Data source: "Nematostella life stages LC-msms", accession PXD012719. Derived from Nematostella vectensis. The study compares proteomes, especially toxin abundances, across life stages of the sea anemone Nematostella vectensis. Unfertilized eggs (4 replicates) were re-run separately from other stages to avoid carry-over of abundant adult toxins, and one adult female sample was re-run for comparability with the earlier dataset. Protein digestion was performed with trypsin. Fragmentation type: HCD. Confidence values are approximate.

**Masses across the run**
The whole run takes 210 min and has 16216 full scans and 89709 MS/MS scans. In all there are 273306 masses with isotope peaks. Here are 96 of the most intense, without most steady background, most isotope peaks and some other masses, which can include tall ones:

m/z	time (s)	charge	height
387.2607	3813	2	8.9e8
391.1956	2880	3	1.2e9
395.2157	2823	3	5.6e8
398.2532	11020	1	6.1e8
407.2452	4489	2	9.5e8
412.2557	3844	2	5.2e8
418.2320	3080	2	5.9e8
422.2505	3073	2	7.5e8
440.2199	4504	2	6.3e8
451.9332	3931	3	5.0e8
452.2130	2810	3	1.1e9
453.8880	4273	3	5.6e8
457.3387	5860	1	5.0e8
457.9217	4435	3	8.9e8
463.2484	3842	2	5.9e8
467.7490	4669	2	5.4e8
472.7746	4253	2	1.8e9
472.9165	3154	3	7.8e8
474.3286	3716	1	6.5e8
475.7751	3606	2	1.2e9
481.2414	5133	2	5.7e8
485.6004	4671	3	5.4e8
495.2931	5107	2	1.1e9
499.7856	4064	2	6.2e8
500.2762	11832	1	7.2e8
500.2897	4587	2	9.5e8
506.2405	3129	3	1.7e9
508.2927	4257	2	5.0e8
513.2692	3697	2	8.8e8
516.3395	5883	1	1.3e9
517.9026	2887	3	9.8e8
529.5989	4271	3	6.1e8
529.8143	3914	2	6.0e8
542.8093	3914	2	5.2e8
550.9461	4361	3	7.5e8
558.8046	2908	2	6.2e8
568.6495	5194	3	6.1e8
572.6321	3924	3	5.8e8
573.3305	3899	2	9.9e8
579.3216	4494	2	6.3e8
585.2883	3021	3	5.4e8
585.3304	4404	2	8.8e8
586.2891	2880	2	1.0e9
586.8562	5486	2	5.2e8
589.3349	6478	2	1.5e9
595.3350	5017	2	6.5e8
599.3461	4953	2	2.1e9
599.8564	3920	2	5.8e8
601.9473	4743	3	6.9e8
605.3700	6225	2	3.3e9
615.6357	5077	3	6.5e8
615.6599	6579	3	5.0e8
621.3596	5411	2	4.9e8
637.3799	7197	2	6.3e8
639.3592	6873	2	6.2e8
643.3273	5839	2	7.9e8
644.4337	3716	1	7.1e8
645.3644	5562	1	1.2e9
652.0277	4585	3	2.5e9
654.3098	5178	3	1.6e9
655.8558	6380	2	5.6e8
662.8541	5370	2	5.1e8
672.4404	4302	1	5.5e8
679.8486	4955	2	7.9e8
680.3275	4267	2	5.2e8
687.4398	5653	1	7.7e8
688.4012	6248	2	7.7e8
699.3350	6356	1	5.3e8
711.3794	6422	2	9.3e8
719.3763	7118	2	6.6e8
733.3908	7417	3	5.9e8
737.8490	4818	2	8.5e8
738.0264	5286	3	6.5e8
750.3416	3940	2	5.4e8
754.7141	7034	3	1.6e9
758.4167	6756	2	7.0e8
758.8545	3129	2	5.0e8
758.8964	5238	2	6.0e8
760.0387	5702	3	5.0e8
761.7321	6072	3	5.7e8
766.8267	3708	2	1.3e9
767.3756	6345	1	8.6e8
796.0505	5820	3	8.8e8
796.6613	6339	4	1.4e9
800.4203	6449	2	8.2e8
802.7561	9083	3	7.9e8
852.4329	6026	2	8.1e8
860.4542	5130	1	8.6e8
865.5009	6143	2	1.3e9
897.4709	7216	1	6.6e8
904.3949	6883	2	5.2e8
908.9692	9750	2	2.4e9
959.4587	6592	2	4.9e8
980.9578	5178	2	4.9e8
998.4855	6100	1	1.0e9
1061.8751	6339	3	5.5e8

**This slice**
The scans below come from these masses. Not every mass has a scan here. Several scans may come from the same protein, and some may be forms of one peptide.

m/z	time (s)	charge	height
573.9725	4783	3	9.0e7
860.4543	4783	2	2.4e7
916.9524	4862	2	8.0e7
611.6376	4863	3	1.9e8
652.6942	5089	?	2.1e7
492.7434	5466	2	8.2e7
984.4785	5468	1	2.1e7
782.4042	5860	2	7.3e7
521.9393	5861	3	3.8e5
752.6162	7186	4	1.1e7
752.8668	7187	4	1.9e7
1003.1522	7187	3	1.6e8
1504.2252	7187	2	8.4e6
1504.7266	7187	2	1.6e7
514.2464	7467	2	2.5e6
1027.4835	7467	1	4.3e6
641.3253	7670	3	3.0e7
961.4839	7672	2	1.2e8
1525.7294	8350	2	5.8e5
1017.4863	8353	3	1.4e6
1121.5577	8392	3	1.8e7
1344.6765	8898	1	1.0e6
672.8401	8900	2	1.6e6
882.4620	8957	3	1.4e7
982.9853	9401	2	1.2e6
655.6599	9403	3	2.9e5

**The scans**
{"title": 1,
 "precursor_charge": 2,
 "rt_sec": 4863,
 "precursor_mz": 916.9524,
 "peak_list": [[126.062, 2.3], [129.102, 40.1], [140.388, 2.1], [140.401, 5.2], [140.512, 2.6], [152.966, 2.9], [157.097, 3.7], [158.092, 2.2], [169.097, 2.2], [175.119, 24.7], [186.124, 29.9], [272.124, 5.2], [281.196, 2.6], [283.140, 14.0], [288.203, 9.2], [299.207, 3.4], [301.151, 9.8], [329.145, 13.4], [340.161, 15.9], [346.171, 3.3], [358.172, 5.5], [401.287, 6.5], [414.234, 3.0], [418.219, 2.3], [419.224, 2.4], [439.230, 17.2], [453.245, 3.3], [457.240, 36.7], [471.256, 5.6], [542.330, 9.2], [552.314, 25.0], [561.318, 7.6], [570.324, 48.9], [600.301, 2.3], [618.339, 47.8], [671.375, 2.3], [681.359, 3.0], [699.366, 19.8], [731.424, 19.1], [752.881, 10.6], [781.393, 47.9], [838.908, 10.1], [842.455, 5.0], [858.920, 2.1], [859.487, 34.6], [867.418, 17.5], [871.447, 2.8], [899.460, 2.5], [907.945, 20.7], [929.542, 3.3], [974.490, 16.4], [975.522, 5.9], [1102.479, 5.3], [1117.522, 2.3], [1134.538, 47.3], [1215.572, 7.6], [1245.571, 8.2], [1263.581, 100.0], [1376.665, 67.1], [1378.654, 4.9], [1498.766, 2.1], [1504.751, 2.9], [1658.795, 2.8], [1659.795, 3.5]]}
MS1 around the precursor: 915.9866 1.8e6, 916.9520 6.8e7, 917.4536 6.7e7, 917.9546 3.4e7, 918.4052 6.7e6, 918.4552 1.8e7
Fragment matches: 129.102 -> a2, 157.097 -> b2, 158.092 -> y1-NH3, 175.119 -> y1, 186.124 -> internal-GK, 272.124 -> b3, 288.203 -> y2, 299.207 -> internal-GKI, 301.151 -> a4, 329.145 -> b4, 358.172 -> internal-GDGK, 401.287 -> y3, 414.234 -> internal-DGKI, 439.230 -> b5-H2O, 457.240 -> b5, 542.330 -> a6, 552.314 -> b6-H2O, 561.318 -> y4, 570.324 -> b6, 618.339 -> y5, 671.375 -> a7, 681.359 -> b7-H2O, 699.366 -> b7, 731.424 -> y6, 752.881 -> y12++, 781.393 -> y13++, 838.908 -> y14++, 842.455 -> y7-NH3, 859.487 -> y7, 867.418 -> y15++, 907.945 -> prec-H2O++, 1102.479 -> b10, 1117.522 -> y9-NH3, 1134.538 -> y9, 1215.572 -> b11, 1245.571 -> y10-H2O, 1263.581 -> y10, 1376.665 -> y11, 1504.751 -> y12, 1658.795 -> b15, 1659.795 -> y14-NH3
Possible peptides:
- VGDGKIEC(cam)DQIGC(cam)LLR - 99%
Protein: EF-hand domain-containing protein (NEMVEDRAFT_v1g177611, A7RGK2)

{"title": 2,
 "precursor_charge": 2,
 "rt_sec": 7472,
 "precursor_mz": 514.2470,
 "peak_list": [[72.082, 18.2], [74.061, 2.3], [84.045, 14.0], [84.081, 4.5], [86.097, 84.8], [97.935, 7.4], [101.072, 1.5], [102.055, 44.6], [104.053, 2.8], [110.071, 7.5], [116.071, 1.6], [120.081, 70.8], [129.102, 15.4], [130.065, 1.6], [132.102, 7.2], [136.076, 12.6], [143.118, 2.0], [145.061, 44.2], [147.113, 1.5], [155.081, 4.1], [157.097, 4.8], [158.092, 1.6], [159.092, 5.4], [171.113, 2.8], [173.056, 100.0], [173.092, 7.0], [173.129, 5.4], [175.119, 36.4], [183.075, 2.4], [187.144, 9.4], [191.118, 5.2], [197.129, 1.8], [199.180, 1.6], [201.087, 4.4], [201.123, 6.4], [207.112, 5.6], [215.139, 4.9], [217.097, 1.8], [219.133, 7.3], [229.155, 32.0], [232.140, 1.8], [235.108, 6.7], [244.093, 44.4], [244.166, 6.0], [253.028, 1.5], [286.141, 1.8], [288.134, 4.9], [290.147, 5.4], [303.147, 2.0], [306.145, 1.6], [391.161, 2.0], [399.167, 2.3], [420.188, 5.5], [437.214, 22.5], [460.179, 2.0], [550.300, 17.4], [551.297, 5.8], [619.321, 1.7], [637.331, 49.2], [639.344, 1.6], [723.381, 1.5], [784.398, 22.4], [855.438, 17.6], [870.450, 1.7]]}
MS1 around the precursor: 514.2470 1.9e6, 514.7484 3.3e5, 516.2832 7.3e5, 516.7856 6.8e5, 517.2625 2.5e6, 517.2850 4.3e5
Fragment matches: 84.045 -> Imm-E-H2O, 86.097 -> Imm-L/I, 102.055 -> Imm-E, 120.081 -> Imm-F, 145.061 -> a1, 158.092 -> y1-NH3, 173.056 -> b1, 173.129 -> internal-SL-CO, 175.119 -> y1, 201.123 -> internal-SL, 207.112 -> internal-FS-CO, 217.097 -> internal-FS-H2O, 235.108 -> internal-FS, 244.093 -> b2, 288.134 -> internal-AFS-H2O, 290.147 -> y2, 306.145 -> internal-AFS, 391.161 -> b3, 420.188 -> y3-NH3, 437.214 -> y3, 460.179 -> b4-H2O, 550.300 -> y4, 619.321 -> y5-H2O, 637.331 -> y5, 784.398 -> y6, 855.438 -> y7
Possible peptides:
- (carb)-EAFSLFDR - 90%
Protein: EF-hand domain-containing protein (NEMVEDRAFT_v1g177611, A7RGK2)

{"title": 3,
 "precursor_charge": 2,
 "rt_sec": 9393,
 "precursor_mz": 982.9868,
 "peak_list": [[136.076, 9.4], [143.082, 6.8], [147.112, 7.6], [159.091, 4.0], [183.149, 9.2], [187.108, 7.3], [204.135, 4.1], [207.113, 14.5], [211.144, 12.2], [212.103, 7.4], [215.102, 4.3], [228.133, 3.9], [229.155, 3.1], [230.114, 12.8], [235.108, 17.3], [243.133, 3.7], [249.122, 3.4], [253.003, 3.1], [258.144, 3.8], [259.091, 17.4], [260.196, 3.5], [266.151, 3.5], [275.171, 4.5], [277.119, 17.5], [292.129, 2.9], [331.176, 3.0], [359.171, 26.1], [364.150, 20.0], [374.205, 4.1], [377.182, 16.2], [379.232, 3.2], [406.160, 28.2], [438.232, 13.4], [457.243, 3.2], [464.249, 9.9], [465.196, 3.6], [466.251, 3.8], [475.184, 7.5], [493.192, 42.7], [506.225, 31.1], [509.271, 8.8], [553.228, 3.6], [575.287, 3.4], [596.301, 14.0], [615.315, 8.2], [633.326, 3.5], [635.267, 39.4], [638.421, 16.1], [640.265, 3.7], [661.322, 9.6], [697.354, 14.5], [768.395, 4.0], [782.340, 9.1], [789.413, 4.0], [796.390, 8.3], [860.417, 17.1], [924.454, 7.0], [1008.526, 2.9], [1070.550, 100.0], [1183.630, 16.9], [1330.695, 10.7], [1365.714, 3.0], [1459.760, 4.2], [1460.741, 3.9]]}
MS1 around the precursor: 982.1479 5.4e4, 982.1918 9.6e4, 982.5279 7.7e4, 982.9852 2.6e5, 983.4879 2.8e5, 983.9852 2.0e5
Fragment matches: 136.076 -> Imm-Y, 143.082 -> b1, 147.112 -> y1, 183.149 -> internal-LP-CO, 207.113 -> internal-SF-CO, 211.144 -> internal-LP, 212.103 -> b2-H2O, 230.114 -> b2, 235.108 -> internal-SF, 249.122 -> internal-FE-CO, 258.144 -> y2-NH3, 259.091 -> internal-EE, 275.171 -> y2, 277.119 -> internal-FE, 292.129 -> internal-YQ, 359.171 -> b3-H2O, 364.150 -> internal-SFE, 374.205 -> internal-PIY, 377.182 -> b3, 406.160 -> internal-FEE, 438.232 -> y3, 493.192 -> internal-SFEE, 506.225 -> b4, 509.271 -> y4, 553.228 -> internal-FEEF, 596.301 -> y5, 633.326 -> internal-PIYTSA, 635.267 -> b5, 697.354 -> y6, 782.340 -> b6, 860.417 -> y7, 1070.550 -> y9, 1183.630 -> y10, 1330.695 -> y11, 1459.760 -> y12
Possible peptides:
- (carb)-VSFEEFLPIYTSAYQK - 90%
Protein: EF-hand domain-containing protein (NEMVEDRAFT_v1g177611, A7RGK2)

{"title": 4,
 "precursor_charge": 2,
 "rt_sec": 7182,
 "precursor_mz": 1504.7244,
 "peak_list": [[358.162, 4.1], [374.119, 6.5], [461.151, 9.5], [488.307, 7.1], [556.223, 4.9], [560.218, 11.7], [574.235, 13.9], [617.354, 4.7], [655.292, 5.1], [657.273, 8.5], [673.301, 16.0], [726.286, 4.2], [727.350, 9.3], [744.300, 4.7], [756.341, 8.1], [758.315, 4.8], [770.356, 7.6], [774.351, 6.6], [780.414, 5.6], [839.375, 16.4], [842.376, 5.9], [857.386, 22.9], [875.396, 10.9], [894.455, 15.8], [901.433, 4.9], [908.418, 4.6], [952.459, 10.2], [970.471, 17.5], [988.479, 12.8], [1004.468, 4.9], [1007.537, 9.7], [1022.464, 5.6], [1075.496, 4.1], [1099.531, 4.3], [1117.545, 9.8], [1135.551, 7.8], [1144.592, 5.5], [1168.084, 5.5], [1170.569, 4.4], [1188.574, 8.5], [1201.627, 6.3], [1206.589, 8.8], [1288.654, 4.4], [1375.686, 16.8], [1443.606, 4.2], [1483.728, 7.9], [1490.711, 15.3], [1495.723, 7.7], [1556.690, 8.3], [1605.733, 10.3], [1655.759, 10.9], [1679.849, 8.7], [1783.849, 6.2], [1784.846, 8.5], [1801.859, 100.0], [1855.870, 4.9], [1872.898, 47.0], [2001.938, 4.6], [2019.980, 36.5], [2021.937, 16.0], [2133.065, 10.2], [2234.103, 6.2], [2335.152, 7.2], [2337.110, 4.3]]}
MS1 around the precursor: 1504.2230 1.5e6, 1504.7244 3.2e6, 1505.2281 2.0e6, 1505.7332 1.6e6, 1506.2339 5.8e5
Fragment matches: 358.162 -> internal-EEV, 374.119 -> internal-DEE, 461.151 -> internal-SDEE, 488.307 -> y4, 556.223 -> b5-H2O, 574.235 -> b5, 617.354 -> y5, 655.292 -> b6-H2O, 673.301 -> b6, 756.341 -> b7-H2O, 774.351 -> b7, 780.414 -> y6, 857.386 -> b8-H2O, 875.396 -> b8, 894.455 -> y7, 901.433 -> y16++, 970.471 -> b9-H2O, 988.479 -> b9, 1007.537 -> y8, 1117.545 -> y20++, 1135.551 -> b10, 1144.592 -> y9, 1168.084 -> y21++, 1188.574 -> b11-H2O, 1201.627 -> y10, 1206.589 -> b11, 1288.654 -> y11, 1375.686 -> y12, 1490.711 -> y13, 1495.723 -> prec-NH3++, 1605.733 -> y14, 1783.849 -> y16-H2O, 1784.846 -> y16-NH3, 1801.859 -> y16, 1855.870 -> y17-NH3, 1872.898 -> y17, 2001.938 -> y18-H2O, 2019.980 -> y18, 2133.065 -> y19, 2234.103 -> y20, 2335.152 -> y21
Possible peptides:
- LSDEEVTTLFAPVDDSSGHINYEELVK picked at isotope +1 - 99%
Protein: EF-hand domain-containing protein (NEMVEDRAFT_v1g177611, A7RGK2)

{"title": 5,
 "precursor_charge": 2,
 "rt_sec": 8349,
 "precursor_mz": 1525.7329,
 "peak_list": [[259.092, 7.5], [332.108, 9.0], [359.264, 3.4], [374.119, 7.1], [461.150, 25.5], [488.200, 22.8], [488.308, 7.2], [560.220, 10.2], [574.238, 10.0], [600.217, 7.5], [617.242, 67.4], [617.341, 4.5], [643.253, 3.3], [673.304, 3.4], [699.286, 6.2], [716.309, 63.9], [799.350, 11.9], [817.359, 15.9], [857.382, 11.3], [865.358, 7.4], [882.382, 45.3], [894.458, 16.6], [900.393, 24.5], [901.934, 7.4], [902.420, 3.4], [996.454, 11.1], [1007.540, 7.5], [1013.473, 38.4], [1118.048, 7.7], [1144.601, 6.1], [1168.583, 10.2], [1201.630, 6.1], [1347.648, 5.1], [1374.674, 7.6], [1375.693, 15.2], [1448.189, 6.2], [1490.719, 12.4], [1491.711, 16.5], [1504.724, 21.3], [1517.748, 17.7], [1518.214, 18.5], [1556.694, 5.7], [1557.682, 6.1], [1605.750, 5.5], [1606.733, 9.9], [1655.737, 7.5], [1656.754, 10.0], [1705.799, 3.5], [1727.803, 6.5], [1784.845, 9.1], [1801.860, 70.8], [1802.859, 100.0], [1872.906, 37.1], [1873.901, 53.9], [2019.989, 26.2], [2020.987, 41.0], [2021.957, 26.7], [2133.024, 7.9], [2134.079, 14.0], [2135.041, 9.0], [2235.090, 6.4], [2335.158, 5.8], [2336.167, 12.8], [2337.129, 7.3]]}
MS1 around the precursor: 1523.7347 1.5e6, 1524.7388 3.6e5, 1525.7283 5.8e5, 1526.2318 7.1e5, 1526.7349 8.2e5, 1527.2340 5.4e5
Fragment matches: 259.092 -> internal-EE, 332.108 -> internal-SDE, 359.264 -> y3, 374.119 -> internal-DEE, 461.150 -> internal-SDEE, 488.200 -> b4, 488.308 -> y4, 617.242 -> b5, 617.341 -> y5, 716.309 -> b6, 799.350 -> b7-H2O, 817.359 -> b7, 894.458 -> y7, 900.393 -> b8-H2O, 1007.540 -> y8, 1013.473 -> b9-H2O, 1144.601 -> y9, 1201.630 -> y10, 1375.693 -> y12, 1490.719 -> y13, 1491.711 -> y13 13C, 1605.750 -> y14, 1784.845 -> y16-NH3, 1801.860 -> y16, 1802.859 -> y16 13C, 1872.906 -> y17, 1873.901 -> y17 13C, 2019.989 -> y18, 2020.987 -> y18 13C, 2133.024 -> y19, 2335.158 -> y21, 2336.167 -> y21 13C
Possible peptides:
- (carb)-LSDEEVTTLFAPVDDSSGHINYEELVK - 90%
Protein: EF-hand domain-containing protein (NEMVEDRAFT_v1g177611, A7RGK2)

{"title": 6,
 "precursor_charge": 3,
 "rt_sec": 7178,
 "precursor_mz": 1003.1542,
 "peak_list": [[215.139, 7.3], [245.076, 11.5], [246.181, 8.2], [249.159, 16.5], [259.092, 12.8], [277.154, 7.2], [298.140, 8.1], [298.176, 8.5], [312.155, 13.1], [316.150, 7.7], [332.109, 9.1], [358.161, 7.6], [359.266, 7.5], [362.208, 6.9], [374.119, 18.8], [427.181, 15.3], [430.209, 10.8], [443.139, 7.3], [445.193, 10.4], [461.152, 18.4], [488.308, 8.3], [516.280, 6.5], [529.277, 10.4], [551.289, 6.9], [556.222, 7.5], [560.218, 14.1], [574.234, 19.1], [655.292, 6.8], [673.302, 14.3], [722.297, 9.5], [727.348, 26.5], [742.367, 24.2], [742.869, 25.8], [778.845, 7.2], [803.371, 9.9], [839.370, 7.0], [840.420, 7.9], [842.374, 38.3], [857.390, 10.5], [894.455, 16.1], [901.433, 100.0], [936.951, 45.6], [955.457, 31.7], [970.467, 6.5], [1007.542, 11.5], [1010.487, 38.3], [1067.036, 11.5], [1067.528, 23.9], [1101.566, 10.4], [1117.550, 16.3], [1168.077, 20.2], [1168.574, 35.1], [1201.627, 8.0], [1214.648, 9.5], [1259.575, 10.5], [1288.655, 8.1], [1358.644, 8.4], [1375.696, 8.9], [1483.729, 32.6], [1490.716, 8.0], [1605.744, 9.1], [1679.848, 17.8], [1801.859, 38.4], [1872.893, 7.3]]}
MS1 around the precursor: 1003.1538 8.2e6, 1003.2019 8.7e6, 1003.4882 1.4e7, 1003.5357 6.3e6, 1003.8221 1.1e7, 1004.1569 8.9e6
Against scan 5, this peptide measures about 43.01 Da lighter. Shared peaks include that scan's y7, y8, y10, y12, y13, y14, y16 and y17. Shifted by that mass: that scan's b4 to 445.193, b5 to 574.234, b6 to 673.302.
Fragment matches: 215.139 -> internal-TL, 245.076 -> internal-DE, 246.181 -> y2, 259.092 -> internal-EE, 298.140 -> b3-H2O, 312.155 -> internal-PVD, 316.150 -> b3, 332.109 -> internal-SDE, 358.161 -> internal-EEV, 359.266 -> y3, 362.208 -> internal-TLF, 374.119 -> internal-DEE, 427.181 -> b4-H2O, 445.193 -> b4, 461.152 -> internal-SDEE, 488.308 -> y4, 556.222 -> b5-H2O, 574.234 -> b5, 655.292 -> b6-H2O, 673.302 -> b6, 803.371 -> y14++, 857.390 -> b8-H2O, 894.455 -> y7, 901.433 -> y16++, 936.951 -> y17++, 970.467 -> b9-H2O, 1007.542 -> y8, 1010.487 -> y18++, 1067.036 -> y19++, 1067.528 -> y19++ 13C, 1117.550 -> y20++, 1168.077 -> y21++, 1168.574 -> y21++ 13C, 1201.627 -> y10, 1288.655 -> y11, 1358.644 -> y12-NH3, 1375.696 -> y12, 1490.716 -> y13, 1605.744 -> y14, 1801.859 -> y16, 1872.893 -> y17
Possible peptides:
- LSDEEVTTLFAPVDDSSGHINYEELVK - 99%
Protein: EF-hand domain-containing protein (NEMVEDRAFT_v1g177611, A7RGK2)

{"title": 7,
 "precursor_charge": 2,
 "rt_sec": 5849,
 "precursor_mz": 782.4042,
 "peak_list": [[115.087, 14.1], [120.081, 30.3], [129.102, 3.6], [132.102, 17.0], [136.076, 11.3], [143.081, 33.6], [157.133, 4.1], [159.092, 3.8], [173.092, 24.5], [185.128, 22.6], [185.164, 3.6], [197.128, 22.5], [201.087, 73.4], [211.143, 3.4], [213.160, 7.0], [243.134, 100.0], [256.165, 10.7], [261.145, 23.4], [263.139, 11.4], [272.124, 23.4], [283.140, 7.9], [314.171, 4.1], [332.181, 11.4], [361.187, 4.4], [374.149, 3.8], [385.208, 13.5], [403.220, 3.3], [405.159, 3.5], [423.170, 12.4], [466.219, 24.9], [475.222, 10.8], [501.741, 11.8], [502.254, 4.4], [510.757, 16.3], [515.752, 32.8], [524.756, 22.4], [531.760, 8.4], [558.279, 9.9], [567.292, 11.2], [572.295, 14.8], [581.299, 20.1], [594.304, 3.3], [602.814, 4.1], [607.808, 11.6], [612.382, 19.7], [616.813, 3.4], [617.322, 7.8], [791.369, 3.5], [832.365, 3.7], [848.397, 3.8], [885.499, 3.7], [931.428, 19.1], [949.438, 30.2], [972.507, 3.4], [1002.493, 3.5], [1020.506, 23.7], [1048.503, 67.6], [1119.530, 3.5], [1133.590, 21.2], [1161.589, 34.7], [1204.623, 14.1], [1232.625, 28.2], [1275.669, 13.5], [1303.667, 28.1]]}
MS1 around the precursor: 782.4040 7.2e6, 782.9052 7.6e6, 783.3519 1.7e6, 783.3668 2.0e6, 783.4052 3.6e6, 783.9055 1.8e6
Fragment matches: 115.087 -> internal-AA-CO, 120.081 -> Imm-F, 132.102 -> y1, 143.081 -> internal-AA, 157.133 -> internal-LA-CO, 173.092 -> internal-AE-CO, 185.128 -> internal-LA, 185.164 -> internal-VL-CO, 201.087 -> internal-AE, 213.160 -> internal-VL, 243.134 -> y2-H2O, 256.165 -> internal-LAA, 261.145 -> y2, 272.124 -> internal-AAE, 314.171 -> y3-H2O, 332.181 -> y3, 385.208 -> y4-H2O, 403.220 -> y4, 466.219 -> b9-H2O++, 475.222 -> b9++, 515.752 -> b10-H2O++, 524.756 -> b10++, 572.295 -> b11-H2O++, 581.299 -> b11++, 607.808 -> b12-H2O++, 616.813 -> b12++, 791.369 -> b7, 848.397 -> b8, 931.428 -> b9-H2O, 949.438 -> b9, 1020.506 -> a10, 1048.503 -> b10, 1133.590 -> a11, 1161.589 -> b11, 1232.625 -> b12, 1275.669 -> a13, 1303.667 -> b13
Possible peptides:
- VFDRDGTGTVLAAEL - 99%
Protein: EF-hand domain-containing protein (NEMVEDRAFT_v1g177611, A7RGK2)

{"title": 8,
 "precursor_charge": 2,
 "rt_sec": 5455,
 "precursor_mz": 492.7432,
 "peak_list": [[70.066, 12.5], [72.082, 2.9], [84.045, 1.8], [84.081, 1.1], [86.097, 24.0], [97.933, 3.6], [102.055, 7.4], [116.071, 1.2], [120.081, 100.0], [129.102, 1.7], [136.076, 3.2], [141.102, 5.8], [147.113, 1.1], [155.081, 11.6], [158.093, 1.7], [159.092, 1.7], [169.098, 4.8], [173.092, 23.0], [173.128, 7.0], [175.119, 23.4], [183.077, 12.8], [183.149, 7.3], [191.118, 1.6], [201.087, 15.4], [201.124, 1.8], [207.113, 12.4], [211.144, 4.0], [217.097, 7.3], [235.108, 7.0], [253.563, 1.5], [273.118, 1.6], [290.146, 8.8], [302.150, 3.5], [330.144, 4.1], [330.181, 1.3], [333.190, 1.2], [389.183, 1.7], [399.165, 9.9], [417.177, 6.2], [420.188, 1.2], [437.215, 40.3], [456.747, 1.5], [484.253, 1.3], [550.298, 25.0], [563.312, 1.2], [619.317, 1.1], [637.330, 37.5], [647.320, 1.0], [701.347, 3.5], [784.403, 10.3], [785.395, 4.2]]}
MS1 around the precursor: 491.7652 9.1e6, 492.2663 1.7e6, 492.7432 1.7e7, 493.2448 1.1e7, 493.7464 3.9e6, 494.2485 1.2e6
Relative to scan 2, the neutral mass is about 43.01 Da lighter. The peaks in common include that scan's y1, y2, y3, y4, y5 and y6. Shifted by that mass: that scan's b2 to 201.087.
Fragment matches: 84.045 -> Imm-E-H2O, 86.097 -> Imm-L/I, 102.055 -> a1, 120.081 -> Imm-F, 158.093 -> y1-NH3, 173.092 -> a2, 173.128 -> internal-SL-CO, 175.119 -> y1, 183.077 -> b2-H2O, 201.087 -> b2, 201.124 -> internal-SL, 207.113 -> internal-FS-CO, 217.097 -> internal-FS-H2O, 235.108 -> internal-FS, 273.118 -> y2-NH3, 290.146 -> y2, 330.144 -> b3-H2O, 417.177 -> b4-H2O, 420.188 -> y3-NH3, 437.215 -> y3, 550.298 -> y4, 619.317 -> y5-H2O, 637.330 -> y5, 784.403 -> y6
Possible peptides:
- EAFSLFDR - 99%
Protein: EF-hand domain-containing protein (NEMVEDRAFT_v1g177611, A7RGK2)

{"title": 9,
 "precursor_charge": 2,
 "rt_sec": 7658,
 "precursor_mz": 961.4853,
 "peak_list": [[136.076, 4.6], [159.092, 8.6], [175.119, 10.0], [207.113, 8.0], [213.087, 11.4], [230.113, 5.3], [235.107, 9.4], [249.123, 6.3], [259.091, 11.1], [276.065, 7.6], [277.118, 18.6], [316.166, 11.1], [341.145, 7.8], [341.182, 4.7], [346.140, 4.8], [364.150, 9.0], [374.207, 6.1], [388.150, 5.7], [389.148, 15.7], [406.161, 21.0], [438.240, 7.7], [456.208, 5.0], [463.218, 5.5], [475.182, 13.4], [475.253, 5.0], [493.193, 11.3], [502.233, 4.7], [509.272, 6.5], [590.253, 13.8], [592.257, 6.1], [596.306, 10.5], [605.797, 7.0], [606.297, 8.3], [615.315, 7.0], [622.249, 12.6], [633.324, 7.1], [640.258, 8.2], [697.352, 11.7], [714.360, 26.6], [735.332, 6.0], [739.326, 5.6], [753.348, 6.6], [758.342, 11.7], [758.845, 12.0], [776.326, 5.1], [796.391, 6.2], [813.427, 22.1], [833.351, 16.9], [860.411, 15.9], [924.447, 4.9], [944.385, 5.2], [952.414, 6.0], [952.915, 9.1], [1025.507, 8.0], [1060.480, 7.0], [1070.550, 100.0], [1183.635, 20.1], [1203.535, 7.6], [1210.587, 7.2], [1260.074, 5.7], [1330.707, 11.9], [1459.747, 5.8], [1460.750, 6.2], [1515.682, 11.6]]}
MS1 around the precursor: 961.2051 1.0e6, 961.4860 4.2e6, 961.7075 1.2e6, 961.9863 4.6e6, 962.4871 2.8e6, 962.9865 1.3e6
Against scan 3, this peptide measures about 43.00 Da lighter. The peaks in common include scan 3's y4, y5, y6, y7, y9, y10, y11 and y12. Shifted by that mass: that scan's b4 to 463.218, b5 to 592.257, b6 to 739.326.
Fragment matches: 136.076 -> Imm-Y, 316.166 -> b3-H2O, 346.140 -> internal-SFE-H2O, 364.150 -> internal-SFE, 374.207 -> internal-PIY, 388.150 -> internal-FEE-H2O, 406.161 -> internal-FEE, 438.240 -> y3, 463.218 -> b4, 475.253 -> internal-PIYT, 493.193 -> internal-SFEE, 509.272 -> y4, 592.257 -> b5, 596.306 -> y5, 633.324 -> internal-PIYTSA, 697.352 -> y6, 739.326 -> b6, 860.411 -> y7, 1070.550 -> y9, 1183.635 -> y10, 1330.707 -> y11, 1459.747 -> y12, 1460.750 -> y12 13C
Possible peptides:
- VSFEEFLPIYTSAYQK - 99%
Protein: EF-hand domain-containing protein (NEMVEDRAFT_v1g177611, A7RGK2)

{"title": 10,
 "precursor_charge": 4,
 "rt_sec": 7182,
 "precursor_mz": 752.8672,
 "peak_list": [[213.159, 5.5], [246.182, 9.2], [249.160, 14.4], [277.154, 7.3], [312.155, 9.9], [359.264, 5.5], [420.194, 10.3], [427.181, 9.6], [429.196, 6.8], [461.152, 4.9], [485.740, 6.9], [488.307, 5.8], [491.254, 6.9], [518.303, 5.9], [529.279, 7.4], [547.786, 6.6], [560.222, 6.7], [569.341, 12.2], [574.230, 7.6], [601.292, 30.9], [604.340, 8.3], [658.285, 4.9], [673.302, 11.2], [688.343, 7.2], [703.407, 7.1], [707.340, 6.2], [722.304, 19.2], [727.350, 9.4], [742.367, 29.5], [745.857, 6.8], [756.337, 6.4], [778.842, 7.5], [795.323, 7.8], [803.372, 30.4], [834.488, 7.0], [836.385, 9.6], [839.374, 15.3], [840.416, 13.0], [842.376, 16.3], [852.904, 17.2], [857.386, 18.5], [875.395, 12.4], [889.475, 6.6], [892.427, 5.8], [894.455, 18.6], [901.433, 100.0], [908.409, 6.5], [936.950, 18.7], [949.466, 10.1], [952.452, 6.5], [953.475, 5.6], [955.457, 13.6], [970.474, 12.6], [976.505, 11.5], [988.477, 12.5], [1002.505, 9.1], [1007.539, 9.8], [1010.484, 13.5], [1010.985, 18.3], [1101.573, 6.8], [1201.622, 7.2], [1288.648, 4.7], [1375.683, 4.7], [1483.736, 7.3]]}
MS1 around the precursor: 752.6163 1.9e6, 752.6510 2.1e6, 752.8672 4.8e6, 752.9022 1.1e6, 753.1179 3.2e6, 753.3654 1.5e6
Fragment matches: 213.159 -> internal-LV, 246.182 -> y2, 312.155 -> internal-PVD, 359.264 -> y3, 427.181 -> b4-H2O, 461.152 -> internal-SDEE, 488.307 -> y4, 574.230 -> b5, 601.292 -> y16+++, 673.302 -> b6, 688.343 -> y12++, 745.857 -> y13++, 756.337 -> b7-H2O, 803.372 -> y14++, 852.904 -> y15++, 857.386 -> b8-H2O, 875.395 -> b8, 892.427 -> y16-H2O++, 894.455 -> y7, 901.433 -> y16++, 936.950 -> y17++, 970.474 -> b9-H2O, 988.477 -> b9, 1007.539 -> y8, 1010.484 -> y18++, 1010.985 -> y18++ 13C, 1201.622 -> y10, 1288.648 -> y11, 1375.683 -> y12
Possible peptides:
- LSDEEVTTLFAPVDDSSGHINYEELVK picked at isotope +1 - 99%
Protein: EF-hand domain-containing protein (NEMVEDRAFT_v1g177611, A7RGK2)

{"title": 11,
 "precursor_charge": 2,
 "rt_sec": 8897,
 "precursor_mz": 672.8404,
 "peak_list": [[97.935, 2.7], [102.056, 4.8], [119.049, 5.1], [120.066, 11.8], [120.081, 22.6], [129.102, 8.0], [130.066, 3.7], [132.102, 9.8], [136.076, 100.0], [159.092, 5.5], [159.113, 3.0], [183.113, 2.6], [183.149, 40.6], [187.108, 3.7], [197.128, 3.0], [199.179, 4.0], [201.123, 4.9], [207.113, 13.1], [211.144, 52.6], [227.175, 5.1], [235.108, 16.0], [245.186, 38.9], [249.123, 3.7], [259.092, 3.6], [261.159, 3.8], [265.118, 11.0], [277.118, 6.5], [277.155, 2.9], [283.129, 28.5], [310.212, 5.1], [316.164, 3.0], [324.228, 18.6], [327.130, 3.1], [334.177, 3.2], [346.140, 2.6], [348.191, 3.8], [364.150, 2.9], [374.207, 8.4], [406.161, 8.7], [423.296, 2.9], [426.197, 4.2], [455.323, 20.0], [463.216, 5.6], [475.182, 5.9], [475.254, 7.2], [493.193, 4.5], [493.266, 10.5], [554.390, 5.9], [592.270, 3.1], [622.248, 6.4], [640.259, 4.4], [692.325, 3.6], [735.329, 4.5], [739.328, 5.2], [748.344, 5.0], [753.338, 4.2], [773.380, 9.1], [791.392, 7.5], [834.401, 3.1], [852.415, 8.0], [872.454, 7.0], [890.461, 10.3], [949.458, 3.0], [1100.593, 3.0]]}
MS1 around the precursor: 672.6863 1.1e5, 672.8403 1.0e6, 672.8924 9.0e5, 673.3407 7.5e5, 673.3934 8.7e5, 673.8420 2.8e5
Against scan 9, this peptide measures about 577.29 Da lighter. Shared peaks include scan 9's b4, b5 and b6. Moved by the same mass: scan 9's y6 to 120.066 (y1 here), y7 to 283.129 (y2 here), y9 to 493.266 (y4 here).
Fragment matches: 102.056 -> y1-H2O, 120.066 -> y1, 120.081 -> Imm-F, 136.076 -> Imm-Y, 159.113 -> a2, 187.108 -> b2, 265.118 -> y2-H2O, 283.129 -> y2, 316.164 -> b3-H2O, 324.228 -> internal-LPI, 334.177 -> b3, 346.140 -> internal-SFE-H2O, 364.150 -> internal-SFE, 374.207 -> internal-PIY, 406.161 -> internal-FEE, 463.216 -> b4, 475.254 -> y4-H2O, 493.193 -> internal-SFEE, 493.266 -> y4, 592.270 -> b5, 739.328 -> b6, 834.401 -> b7-H2O, 852.415 -> b7, 949.458 -> b8
Possible peptides:
- VSFEEFLPIYT - 99%
Protein: EF-hand domain-containing protein (NEMVEDRAFT_v1g177611, A7RGK2)

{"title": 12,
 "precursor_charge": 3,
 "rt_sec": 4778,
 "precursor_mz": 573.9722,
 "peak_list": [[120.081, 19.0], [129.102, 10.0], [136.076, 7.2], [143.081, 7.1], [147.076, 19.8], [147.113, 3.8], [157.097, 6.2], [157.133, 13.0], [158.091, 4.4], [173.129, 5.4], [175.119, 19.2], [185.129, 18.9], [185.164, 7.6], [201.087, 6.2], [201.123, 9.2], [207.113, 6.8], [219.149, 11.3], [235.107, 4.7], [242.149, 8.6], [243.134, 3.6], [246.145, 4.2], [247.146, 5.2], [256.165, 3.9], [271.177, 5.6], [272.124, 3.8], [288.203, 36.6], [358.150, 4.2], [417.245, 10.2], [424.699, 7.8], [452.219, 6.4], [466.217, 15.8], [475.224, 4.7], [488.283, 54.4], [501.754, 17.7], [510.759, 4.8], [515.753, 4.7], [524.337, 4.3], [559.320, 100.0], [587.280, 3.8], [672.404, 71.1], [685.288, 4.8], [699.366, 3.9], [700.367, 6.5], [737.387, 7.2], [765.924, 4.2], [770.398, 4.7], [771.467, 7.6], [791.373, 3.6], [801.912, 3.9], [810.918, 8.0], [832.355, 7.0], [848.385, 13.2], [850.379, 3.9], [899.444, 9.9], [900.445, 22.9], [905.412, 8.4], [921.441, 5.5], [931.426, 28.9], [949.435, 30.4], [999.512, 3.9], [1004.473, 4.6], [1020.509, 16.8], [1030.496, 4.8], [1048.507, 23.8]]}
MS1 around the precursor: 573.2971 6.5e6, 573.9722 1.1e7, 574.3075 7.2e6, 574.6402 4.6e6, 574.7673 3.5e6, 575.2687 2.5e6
Against scan 7, this peptide measures about 156.10 Da heavier. Shared peaks include scan 7's b7, b8, b9, b9++ and b10. Moved by the same mass: that scan's y1 to 288.203 (y2 here), y2 to 417.245 (y3 here), y3 to 488.283 (y4 here), y4 to 559.320 (y5 here).
Fragment matches: 120.081 -> Imm-F, 143.081 -> internal-AA, 157.133 -> internal-LA-CO, 158.091 -> y1-NH3, 173.129 -> internal-TV-CO, 175.119 -> y1, 185.129 -> internal-LA, 201.087 -> internal-AE, 201.123 -> internal-TV, 219.149 -> a2, 243.134 -> internal-EL, 247.146 -> b2, 256.165 -> internal-LAA, 271.177 -> y2-NH3, 272.124 -> internal-AAE, 288.203 -> y2, 417.245 -> y3, 424.699 -> b8++, 466.217 -> b9-H2O++, 475.224 -> b9++, 488.283 -> y4, 515.753 -> b10-H2O++, 559.320 -> y5, 672.404 -> y6, 737.387 -> y14++, 771.467 -> y7, 791.373 -> b7, 801.912 -> y15-H2O++, 810.918 -> y15++, 848.385 -> b8, 921.441 -> a9, 931.426 -> b9-H2O, 949.435 -> b9, 1020.509 -> a10, 1030.496 -> b10-H2O, 1048.507 -> b10
Possible peptides:
- VFDRDGTGTVLAAELR - 99%
Protein: EF-hand domain-containing protein (NEMVEDRAFT_v1g177611, A7RGK2)

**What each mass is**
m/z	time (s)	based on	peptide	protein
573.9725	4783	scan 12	VFDRDGTGTVLAAELR	EF-hand domain-containing protein (A7RGK2)
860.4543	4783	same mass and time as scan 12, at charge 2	VFDRDGTGTVLAAELR	EF-hand domain-containing protein (A7RGK2)
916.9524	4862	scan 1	VGDGKIEC(cam)DQIGC(cam)LLR	EF-hand domain-containing protein (A7RGK2)
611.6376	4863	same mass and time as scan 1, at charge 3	VGDGKIEC(cam)DQIGC(cam)LLR	EF-hand domain-containing protein (A7RGK2)
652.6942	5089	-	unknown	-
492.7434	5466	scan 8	EAFSLFDR	EF-hand domain-containing protein (A7RGK2)
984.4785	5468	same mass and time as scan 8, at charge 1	EAFSLFDR	EF-hand domain-containing protein (A7RGK2)
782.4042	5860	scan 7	VFDRDGTGTVLAAEL	EF-hand domain-containing protein (A7RGK2)
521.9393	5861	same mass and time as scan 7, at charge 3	VFDRDGTGTVLAAEL	EF-hand domain-containing protein (A7RGK2)
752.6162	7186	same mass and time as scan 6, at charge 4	LSDEEVTTLFAPVDDSSGHINYEELVK	EF-hand domain-containing protein (A7RGK2)
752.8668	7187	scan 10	LSDEEVTTLFAPVDDSSGHINYEELVK picked at isotope +1	EF-hand domain-containing protein (A7RGK2)
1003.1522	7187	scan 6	LSDEEVTTLFAPVDDSSGHINYEELVK	EF-hand domain-containing protein (A7RGK2)
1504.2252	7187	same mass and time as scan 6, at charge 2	LSDEEVTTLFAPVDDSSGHINYEELVK	EF-hand domain-containing protein (A7RGK2)
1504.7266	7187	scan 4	LSDEEVTTLFAPVDDSSGHINYEELVK picked at isotope +1	EF-hand domain-containing protein (A7RGK2)
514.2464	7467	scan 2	(carb)-EAFSLFDR	EF-hand domain-containing protein (A7RGK2)
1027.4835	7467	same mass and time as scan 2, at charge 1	(carb)-EAFSLFDR	EF-hand domain-containing protein (A7RGK2)
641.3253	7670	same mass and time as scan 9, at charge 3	VSFEEFLPIYTSAYQK	EF-hand domain-containing protein (A7RGK2)
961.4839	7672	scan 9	VSFEEFLPIYTSAYQK	EF-hand domain-containing protein (A7RGK2)
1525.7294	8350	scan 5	(carb)-LSDEEVTTLFAPVDDSSGHINYEELVK	EF-hand domain-containing protein (A7RGK2)
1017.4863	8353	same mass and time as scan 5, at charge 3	(carb)-LSDEEVTTLFAPVDDSSGHINYEELVK	EF-hand domain-containing protein (A7RGK2)
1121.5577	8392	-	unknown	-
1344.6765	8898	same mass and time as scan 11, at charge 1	VSFEEFLPIYT	EF-hand domain-containing protein (A7RGK2)
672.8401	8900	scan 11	VSFEEFLPIYT	EF-hand domain-containing protein (A7RGK2)
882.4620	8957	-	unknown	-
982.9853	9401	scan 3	(carb)-VSFEEFLPIYTSAYQK	EF-hand domain-containing protein (A7RGK2)
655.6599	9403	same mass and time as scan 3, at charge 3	(carb)-VSFEEFLPIYTSAYQK	EF-hand domain-containing protein (A7RGK2)

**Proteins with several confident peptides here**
- Scans 1, 2, 3, 4, 5, 6, 7, 8, 9, 10, 11 and 12: 7 peptides of EF-hand domain-containing protein (NEMVEDRAFT_v1g177611, A7RGK2). These scans cover residues 14-37, 63-78, 93-108 and 118-144 of its 149 residues.